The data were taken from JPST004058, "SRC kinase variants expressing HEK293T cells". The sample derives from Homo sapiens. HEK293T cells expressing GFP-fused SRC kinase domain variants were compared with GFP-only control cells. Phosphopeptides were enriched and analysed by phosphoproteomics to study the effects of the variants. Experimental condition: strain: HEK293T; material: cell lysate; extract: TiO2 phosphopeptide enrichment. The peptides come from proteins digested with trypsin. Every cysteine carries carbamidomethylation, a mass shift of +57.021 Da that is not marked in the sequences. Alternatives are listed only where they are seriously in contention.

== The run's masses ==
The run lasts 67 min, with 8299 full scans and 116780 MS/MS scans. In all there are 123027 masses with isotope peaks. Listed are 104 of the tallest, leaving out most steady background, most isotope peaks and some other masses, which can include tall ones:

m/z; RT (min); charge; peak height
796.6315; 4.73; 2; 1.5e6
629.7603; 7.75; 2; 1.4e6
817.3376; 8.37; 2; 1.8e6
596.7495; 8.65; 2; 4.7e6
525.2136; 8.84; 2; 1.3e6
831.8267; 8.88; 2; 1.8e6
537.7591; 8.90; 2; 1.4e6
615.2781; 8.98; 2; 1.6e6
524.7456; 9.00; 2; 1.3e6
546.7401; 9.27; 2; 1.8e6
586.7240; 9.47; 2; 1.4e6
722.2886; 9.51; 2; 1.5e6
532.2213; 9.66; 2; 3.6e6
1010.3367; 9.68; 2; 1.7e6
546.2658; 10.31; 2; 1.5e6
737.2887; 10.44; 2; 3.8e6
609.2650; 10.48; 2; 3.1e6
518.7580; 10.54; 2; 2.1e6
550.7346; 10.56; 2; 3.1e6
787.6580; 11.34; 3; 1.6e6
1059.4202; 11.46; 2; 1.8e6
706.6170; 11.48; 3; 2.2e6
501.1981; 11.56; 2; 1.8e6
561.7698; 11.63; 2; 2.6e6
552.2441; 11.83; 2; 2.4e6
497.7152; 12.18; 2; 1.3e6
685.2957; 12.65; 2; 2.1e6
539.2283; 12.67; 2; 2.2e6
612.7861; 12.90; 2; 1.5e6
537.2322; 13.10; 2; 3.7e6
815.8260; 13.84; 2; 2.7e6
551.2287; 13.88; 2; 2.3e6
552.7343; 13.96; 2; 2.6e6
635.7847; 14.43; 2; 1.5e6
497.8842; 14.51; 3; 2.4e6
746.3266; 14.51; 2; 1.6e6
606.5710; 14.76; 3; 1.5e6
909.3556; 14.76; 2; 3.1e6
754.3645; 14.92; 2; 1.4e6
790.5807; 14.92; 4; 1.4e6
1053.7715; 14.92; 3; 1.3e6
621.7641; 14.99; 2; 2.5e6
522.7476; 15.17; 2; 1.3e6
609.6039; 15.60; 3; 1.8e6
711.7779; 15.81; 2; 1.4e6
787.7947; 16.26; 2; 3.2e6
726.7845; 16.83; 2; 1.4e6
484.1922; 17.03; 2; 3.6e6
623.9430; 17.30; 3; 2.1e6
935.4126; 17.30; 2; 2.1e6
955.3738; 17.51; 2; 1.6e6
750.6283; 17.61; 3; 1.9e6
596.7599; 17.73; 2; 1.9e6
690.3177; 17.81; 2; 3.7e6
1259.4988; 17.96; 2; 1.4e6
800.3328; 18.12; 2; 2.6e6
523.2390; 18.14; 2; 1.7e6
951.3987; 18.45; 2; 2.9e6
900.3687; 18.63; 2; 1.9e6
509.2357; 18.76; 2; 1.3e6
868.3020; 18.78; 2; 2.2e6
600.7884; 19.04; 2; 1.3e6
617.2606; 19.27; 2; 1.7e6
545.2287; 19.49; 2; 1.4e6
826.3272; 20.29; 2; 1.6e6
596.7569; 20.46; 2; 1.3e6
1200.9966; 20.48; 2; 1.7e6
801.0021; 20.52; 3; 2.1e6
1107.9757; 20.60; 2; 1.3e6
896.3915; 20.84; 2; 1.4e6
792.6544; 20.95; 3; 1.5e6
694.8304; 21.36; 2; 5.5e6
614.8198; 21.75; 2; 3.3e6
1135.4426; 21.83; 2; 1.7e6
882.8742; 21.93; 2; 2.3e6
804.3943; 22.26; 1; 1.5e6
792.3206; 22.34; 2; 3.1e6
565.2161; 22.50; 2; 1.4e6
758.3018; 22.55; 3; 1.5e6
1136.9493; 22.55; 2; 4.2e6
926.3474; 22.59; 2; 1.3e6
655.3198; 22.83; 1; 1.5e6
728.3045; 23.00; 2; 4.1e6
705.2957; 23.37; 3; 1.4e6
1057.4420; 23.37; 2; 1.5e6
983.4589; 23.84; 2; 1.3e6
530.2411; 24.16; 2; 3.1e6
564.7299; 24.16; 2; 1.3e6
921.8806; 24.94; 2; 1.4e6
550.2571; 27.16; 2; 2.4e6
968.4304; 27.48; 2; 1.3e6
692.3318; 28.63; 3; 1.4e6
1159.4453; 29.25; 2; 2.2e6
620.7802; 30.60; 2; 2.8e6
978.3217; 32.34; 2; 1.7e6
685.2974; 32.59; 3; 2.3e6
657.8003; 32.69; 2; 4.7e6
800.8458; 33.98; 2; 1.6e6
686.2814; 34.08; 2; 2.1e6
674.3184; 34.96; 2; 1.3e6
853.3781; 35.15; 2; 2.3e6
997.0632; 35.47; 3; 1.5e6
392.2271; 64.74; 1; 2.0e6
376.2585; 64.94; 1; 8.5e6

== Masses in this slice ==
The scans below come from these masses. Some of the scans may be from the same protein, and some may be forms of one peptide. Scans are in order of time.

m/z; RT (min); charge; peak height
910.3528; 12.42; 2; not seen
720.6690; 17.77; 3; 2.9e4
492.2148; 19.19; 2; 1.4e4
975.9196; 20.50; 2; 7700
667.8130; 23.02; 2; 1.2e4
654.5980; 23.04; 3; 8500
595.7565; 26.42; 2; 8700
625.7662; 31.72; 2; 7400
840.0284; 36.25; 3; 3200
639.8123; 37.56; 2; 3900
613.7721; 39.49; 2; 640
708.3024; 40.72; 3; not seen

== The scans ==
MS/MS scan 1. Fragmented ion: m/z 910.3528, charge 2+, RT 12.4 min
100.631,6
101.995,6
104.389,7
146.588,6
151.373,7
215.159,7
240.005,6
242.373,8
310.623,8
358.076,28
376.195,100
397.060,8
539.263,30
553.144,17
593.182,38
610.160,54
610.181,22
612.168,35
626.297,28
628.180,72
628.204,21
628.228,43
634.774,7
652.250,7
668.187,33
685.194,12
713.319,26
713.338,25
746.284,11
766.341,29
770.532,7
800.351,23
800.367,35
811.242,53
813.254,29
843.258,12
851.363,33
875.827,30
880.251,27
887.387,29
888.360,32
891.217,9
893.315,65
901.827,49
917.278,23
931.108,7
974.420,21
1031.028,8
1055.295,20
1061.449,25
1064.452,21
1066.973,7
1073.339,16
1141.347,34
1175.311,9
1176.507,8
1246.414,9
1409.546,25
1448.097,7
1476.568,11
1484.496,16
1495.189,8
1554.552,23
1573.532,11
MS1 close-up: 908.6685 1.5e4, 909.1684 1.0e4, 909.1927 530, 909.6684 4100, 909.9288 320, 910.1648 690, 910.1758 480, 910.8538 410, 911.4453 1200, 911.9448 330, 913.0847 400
Best candidate: no reliable match

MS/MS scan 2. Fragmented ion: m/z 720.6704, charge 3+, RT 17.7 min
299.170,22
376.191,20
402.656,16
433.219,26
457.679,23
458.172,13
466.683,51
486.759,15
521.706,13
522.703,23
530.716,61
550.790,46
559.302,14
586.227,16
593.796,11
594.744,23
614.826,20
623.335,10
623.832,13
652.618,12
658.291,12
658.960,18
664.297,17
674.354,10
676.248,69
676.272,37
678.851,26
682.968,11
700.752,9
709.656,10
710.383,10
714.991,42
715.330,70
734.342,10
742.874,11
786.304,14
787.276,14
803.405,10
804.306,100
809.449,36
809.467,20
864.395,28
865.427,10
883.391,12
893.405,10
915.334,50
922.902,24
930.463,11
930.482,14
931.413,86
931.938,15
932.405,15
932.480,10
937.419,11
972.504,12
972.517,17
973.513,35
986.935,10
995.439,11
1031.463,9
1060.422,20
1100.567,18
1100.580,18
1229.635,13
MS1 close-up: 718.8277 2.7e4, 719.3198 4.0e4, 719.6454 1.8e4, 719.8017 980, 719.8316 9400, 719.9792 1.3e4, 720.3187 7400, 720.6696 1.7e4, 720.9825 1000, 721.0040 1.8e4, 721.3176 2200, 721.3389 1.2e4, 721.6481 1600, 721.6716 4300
Best candidate: S[+79.9663]RLLDS[+79.9663]VEQDFHLEIAK [about even]
Protein: Twinfilin-2 (TWF2, Q6IBS0), if the peptide is right
Fragment assignments: 457.679 = b(7)-NH3++ | 486.759 = y(8)++ | 521.706 = b(8)-H2O++ | 530.716 = b(8)++ | 550.790 = y(9)++ | 586.227 = b(9)-NH3++ | 594.744 = b(9)++ | 714.991 = p-NH3+++ | 715.330 = p-NH3+++ 13C | 734.342 = b(6)-H3PO4 | 972.517 = y(8) | 1060.422 = b(8) | 1100.567 = y(9) | 1229.635 = y(10)

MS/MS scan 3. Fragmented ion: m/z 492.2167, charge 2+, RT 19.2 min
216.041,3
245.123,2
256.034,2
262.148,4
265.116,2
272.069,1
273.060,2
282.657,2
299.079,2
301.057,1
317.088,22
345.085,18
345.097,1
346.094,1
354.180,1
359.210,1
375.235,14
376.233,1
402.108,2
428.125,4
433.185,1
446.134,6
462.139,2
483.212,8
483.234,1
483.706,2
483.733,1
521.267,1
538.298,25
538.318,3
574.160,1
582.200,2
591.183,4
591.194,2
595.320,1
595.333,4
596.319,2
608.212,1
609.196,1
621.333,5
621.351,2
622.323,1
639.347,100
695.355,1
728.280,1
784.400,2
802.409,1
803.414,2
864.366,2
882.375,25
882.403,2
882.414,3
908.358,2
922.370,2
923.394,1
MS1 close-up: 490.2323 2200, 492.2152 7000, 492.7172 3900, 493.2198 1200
Best candidate: TY[+79.9663]TYISR [almost certain]
Protein: Isoform B of F-box/WD repeat-containing protein 11 (FBXW11, Q9UKB1-3) (or a close relative)
Fragment assignments: 216.041 = immonium Y(ph) | 245.123 = y(2)-NH3 | 262.148 = y(2) | 265.116 = int TY | 317.088 = a(2) | 345.085 = b(2) | 375.235 = y(3) | 428.125 = b(3)-H2O | 446.134 = b(3) | 483.212 = p-H2O++ | 483.706 = p-NH3++ | 521.267 = y(4)-NH3 | 538.298 = y(4) | 591.183 = b(4)-H2O | 609.196 = b(4) | 621.333 = y(5)-H2O | 622.323 = y(5)-NH3 | 639.347 = y(5) | 864.366 = y(6)-H2O | 882.375 = y(6)

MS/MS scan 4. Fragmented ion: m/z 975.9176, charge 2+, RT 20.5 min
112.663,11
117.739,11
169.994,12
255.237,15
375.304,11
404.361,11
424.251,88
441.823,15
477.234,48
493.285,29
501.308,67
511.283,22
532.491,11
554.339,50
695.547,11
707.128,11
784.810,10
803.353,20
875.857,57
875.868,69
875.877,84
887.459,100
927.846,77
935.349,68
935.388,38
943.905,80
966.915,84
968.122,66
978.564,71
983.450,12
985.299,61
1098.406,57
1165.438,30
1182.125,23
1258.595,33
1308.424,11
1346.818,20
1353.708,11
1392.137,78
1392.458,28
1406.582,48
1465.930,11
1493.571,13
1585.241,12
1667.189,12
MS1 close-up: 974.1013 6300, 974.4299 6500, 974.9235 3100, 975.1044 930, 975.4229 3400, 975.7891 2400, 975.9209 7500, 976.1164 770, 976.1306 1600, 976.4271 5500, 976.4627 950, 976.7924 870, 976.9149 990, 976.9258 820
Best candidate: LSQISAGETEY[+79.9663]NTQDSK [highly likely]
Protein: Neurobeachin-like protein 1 (NBEAL1, Q6ZS30)
Fragment assignments: 424.251 = b(4)-H2O | 477.234 = y(4) | 511.283 = b(5)-H2O | 875.857 = y(15)++ | 887.459 = b(9) | 935.349 = y(7) | 966.915 = p-H2O++ | 1165.438 = y(9)

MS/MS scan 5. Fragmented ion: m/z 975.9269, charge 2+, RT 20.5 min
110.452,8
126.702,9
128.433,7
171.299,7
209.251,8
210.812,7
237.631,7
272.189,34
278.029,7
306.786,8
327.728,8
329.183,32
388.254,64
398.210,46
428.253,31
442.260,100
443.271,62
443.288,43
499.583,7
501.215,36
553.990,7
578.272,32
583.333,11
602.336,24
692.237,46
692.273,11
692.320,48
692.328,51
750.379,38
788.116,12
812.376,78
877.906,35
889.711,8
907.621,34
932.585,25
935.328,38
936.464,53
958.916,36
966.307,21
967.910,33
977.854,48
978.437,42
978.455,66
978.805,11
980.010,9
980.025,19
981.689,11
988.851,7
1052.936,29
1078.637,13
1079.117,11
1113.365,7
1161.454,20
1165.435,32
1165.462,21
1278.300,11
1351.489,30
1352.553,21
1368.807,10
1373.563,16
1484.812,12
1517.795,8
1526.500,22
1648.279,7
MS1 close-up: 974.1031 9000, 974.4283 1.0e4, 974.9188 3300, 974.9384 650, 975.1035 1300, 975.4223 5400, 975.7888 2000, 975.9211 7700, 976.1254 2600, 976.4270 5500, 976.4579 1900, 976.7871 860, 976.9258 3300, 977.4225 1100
Best candidate: LSQISAGETEY[+79.9663]NTQDSK [highly likely]
Protein: Neurobeachin-like protein 1 (NBEAL1, Q6ZS30)
Fragment assignments: 329.183 = b(3) | 442.260 = b(4) | 578.272 = y(5) | 692.320 = y(6) | 935.328 = y(7) | 1165.435 = y(9) | 1351.489 = y(11) | 1373.563 = b(12)

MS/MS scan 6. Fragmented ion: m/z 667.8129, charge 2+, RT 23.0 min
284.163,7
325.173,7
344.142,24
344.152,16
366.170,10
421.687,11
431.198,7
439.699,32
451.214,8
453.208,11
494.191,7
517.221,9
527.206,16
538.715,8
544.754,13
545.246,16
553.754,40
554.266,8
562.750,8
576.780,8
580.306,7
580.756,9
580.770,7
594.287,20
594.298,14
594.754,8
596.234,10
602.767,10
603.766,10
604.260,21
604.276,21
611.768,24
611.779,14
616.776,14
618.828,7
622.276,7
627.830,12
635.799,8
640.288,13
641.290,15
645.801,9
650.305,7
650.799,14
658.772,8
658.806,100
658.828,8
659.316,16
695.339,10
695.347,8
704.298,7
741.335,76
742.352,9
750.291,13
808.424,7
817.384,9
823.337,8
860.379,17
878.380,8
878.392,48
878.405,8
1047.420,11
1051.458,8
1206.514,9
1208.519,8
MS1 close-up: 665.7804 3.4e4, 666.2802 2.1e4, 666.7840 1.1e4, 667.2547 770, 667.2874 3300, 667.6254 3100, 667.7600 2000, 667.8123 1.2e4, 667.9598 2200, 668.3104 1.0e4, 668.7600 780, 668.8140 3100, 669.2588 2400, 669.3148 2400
Best candidate: LDDLHTLY[+79.9663]HK [almost certain]
Protein: Golgi-associated PDZ and coiled-coil motif-containing protein (GOPC, Q9HD26)
Fragment assignments: 344.142 = b(3) | 439.699 = y(6)++ | 517.221 = b(8)-H2O++ | 527.206 = y(3) | 544.754 = y(8)-H2O++ | 545.246 = y(8)-NH3++ | 553.754 = y(8)++ | 594.287 = b(5) | 594.754 = b(9)++ | 602.767 = y(9)-NH3++ | 618.828 = p-H3PO4++ | 622.276 = y(4)-H2O | 640.288 = y(4) | 658.806 = p-H2O++ | 695.339 = b(6) | 741.335 = y(5) | 808.424 = b(7) | 860.379 = y(6)-H2O | 878.392 = y(6) | 1051.458 = b(8)

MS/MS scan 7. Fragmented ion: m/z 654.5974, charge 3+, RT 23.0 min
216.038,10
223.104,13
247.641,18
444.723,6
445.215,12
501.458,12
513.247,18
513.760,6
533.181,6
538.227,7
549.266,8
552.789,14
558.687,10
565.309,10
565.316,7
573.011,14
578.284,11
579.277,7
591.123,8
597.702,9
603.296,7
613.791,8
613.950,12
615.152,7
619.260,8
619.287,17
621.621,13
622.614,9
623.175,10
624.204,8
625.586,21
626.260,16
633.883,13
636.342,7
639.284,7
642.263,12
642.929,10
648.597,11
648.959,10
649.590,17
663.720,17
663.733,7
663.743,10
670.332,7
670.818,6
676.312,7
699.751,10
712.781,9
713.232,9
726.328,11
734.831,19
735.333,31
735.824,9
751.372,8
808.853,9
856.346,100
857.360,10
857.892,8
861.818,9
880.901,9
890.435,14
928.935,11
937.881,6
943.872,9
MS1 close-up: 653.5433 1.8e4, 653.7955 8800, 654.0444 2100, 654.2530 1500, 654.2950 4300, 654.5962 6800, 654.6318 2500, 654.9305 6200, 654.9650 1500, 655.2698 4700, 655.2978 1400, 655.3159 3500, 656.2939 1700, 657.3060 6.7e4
Best candidate: SYY[+79.9663]ENAEHHDAGFSVR [almost certain]
Protein: Pleckstrin homology domain-containing family G member 3 (PLEKHG3, A1L390)
Fragment assignments: 223.104 = a(2) | 444.723 = y(8)++ | 513.247 = y(9)++ | 565.309 = y(5) | 597.702 = b(9)-NH3++ | 623.175 = b(4) | 625.586 = y(15)+++ | 636.342 = y(6) | 648.597 = p-H2O+++ | 663.720 = b(10)++ | 726.328 = y(13)-NH3++ | 734.831 = y(13)++ | 735.333 = y(13)++ 13C | 751.372 = y(7) | 856.346 = y(14)++ | 937.881 = y(15)++

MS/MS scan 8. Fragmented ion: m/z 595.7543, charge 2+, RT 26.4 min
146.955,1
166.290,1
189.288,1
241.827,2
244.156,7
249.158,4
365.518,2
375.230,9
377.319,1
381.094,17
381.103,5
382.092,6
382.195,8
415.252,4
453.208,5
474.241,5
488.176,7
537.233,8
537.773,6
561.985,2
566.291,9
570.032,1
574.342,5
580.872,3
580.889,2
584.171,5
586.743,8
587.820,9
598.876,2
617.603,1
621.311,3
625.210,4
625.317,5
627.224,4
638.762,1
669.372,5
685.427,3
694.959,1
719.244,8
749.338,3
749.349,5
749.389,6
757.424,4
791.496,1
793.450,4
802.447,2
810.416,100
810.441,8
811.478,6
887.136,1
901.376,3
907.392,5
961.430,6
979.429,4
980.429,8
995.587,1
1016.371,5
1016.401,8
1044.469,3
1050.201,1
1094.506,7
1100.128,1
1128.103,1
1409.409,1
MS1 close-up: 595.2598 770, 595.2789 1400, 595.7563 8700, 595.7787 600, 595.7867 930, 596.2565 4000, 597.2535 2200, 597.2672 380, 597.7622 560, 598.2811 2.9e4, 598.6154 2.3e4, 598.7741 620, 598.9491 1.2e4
Best candidate: Y[+79.9663]HPFLYDR [almost certain]
Protein: Structural maintenance of chromosomes flexible hinge domain-containing protein 1 (SMCHD1, A6NHR9)
Fragment assignments: 381.094 = b(2) | 453.208 = y(3) | 474.241 = y(7)++ | 566.291 = y(4) | 586.743 = p-H2O++ | 625.210 = b(4) | 810.416 = y(6) | 901.376 = b(6) | 1016.401 = b(7)

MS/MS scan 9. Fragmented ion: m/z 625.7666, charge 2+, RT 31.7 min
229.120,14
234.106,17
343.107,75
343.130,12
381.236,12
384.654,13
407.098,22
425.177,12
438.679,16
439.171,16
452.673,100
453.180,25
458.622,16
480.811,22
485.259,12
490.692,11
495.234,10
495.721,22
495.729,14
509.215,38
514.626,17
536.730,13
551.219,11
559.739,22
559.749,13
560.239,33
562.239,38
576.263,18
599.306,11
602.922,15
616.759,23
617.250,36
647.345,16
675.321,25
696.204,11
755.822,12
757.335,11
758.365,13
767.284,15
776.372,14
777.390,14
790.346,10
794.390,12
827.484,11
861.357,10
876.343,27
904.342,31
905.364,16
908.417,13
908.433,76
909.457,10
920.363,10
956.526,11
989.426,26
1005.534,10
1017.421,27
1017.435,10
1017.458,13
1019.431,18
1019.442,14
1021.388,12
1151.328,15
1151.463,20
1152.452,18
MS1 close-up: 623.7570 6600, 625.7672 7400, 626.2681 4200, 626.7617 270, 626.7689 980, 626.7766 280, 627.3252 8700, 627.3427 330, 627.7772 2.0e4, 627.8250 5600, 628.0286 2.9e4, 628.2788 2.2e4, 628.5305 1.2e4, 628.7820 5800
Best candidate: VY[+79.9663]YFNHITN [highly likely]
Protein: Peptidyl-prolyl cis-trans isomerase NIMA-interacting 1 (PIN1, Q13526)
Fragment assignments: 234.106 = y(2) | 343.107 = b(2) | 452.673 = b(6)++ | 509.215 = b(7)++ | 551.219 = b(8)-NH3++ | 559.739 = b(8)++ | 562.239 = int YFNH | 616.759 = p-H2O++ | 617.250 = p-NH3++ | 767.284 = b(5) | 876.343 = a(6) | 904.342 = b(6) | 908.433 = y(7) | 989.426 = a(7) | 1017.421 = b(7) | 1151.463 = y(8)

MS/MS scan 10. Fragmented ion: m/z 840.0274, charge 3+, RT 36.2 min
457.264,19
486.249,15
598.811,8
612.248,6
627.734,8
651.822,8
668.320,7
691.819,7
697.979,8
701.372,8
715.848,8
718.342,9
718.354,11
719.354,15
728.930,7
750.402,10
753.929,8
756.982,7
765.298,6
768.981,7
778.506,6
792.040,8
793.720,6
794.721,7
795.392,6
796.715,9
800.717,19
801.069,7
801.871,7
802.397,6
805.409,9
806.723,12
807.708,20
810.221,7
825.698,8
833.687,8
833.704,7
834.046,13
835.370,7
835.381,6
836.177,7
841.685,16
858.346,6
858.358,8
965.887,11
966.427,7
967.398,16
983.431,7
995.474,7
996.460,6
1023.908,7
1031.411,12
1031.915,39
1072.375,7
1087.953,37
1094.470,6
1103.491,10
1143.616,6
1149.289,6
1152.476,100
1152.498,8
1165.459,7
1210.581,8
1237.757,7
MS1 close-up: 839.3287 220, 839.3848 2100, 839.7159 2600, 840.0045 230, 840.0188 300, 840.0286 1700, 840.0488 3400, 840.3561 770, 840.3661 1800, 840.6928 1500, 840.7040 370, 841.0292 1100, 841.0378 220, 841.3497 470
Best candidate: TIELMNTSVMEDQNEDES[+79.9663]PKK [highly likely]
Protein: Isoform B of F-box/WD repeat-containing protein 11 (FBXW11, Q9UKB1-3)
Fragment assignments: 457.264 = b(4) | 765.298 = y(12)++ | 858.346 = y(14)++ | 965.887 = y(16)++ | 1031.411 = y(17)++ | 1087.953 = y(18)++ | 1152.476 = y(19)++

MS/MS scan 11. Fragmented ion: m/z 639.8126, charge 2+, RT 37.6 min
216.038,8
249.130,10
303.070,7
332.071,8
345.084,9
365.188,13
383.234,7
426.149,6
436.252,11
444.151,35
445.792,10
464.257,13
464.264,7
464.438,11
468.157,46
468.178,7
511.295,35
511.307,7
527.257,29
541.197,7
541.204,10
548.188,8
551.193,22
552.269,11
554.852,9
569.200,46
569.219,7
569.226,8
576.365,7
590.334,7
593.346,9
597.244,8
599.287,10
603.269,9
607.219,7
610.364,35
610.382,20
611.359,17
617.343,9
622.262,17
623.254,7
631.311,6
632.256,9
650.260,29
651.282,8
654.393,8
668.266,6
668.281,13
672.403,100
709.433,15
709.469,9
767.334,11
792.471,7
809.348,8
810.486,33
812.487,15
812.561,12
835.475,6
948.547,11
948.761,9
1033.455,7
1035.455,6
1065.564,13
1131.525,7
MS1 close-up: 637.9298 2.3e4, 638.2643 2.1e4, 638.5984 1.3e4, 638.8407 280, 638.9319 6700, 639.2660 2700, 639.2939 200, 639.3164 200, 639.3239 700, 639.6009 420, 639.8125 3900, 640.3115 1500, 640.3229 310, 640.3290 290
Best candidate: SY[+79.9663]LYPSTLVR [more likely than not]; S[+79.9663]YLYPSTLVR [less likely]
These differ only in where the modification sits.
Protein: Kinesin-like protein KIF11 (KIF11, P52732)
Fragment assignments for the leading candidate: 303.070 = a(2) | 426.149 = b(3)-H2O | 444.151 = b(3) | 607.219 = b(4) | 654.393 = y(6)-H2O | 672.403 = y(6) | 835.475 = y(7) | 948.547 = y(8)

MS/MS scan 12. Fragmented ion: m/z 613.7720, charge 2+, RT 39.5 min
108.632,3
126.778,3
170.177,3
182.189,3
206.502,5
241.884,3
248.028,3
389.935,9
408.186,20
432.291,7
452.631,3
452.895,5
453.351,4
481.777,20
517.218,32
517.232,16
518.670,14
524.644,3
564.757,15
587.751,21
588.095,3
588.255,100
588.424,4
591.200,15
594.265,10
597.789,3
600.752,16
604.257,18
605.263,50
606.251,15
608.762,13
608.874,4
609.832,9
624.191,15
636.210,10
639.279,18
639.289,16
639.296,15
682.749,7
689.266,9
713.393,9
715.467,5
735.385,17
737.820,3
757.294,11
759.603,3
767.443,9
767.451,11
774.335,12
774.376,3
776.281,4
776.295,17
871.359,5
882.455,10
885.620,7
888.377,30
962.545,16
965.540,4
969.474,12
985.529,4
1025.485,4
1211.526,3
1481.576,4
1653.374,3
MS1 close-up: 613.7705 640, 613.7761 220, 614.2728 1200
Best candidate: [-17.0265]-QLNNWAVY[+79.9663]R [almost certain]
Protein: Structural maintenance of chromosomes flexible hinge domain-containing protein 1 (SMCHD1, A6NHR9)
Fragment assignments: 517.218 = y(3) | 588.255 = y(4) | 605.263 = p-NH3++ | 639.289 = b(5) | 774.335 = y(5) | 871.359 = y(6)-NH3 | 888.377 = y(6)

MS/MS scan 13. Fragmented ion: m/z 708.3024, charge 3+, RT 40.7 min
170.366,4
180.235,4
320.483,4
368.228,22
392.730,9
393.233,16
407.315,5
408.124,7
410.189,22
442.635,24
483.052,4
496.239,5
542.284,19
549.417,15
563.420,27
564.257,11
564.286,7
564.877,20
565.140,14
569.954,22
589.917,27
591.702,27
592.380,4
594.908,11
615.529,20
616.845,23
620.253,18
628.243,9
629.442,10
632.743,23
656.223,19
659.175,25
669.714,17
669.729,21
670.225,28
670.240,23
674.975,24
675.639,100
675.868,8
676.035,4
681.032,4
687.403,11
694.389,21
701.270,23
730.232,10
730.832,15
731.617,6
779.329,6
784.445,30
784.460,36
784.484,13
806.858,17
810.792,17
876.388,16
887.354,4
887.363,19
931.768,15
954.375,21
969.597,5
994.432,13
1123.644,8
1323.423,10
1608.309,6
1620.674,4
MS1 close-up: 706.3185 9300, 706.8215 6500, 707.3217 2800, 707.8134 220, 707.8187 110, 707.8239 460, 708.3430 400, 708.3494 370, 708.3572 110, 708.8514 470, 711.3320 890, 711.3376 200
Best candidate: unassigned

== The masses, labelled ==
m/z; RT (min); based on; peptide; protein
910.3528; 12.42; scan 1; unknown; -
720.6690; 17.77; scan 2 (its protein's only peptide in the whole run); S[+79.9663]RLLDS[+79.9663]VEQDFHLEIAK (uncertain); TWF2, if the peptide is right (rests on one peptide)
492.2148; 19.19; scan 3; TY[+79.9663]TYISR; FBXW11 (or a close relative)
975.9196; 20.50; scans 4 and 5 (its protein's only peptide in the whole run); LSQISAGETEY[+79.9663]NTQDSK; NBEAL1 (rests on one peptide)
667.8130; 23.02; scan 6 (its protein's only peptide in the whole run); LDDLHTLY[+79.9663]HK; GOPC (rests on one peptide)
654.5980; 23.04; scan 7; SYY[+79.9663]ENAEHHDAGFSVR; PLEKHG3
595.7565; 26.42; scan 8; Y[+79.9663]HPFLYDR; SMCHD1
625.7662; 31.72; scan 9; VY[+79.9663]YFNHITN; PIN1
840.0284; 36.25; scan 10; TIELMNTSVMEDQNEDES[+79.9663]PKK; FBXW11
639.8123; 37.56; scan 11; SY[+79.9663]LYPSTLVR (site uncertain); KIF11
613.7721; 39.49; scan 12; [-17.0265]-QLNNWAVY[+79.9663]R; SMCHD1
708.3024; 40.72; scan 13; unknown; -

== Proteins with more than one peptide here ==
- Scans 3 and 10: 2 peptides of Isoform B of F-box/WD repeat-containing protein 11 (FBXW11, Q9UKB1-3). These scans cover residues 11-31 and 523-529 of its 529 residues. 1 of the peptides could also come from a close relative.
- Scans 8 and 12: 2 peptides of Structural maintenance of chromosomes flexible hinge domain-containing protein 1 (SMCHD1, A6NHR9). These scans cover residues 193-201 and 429-436 of its 2005 residues.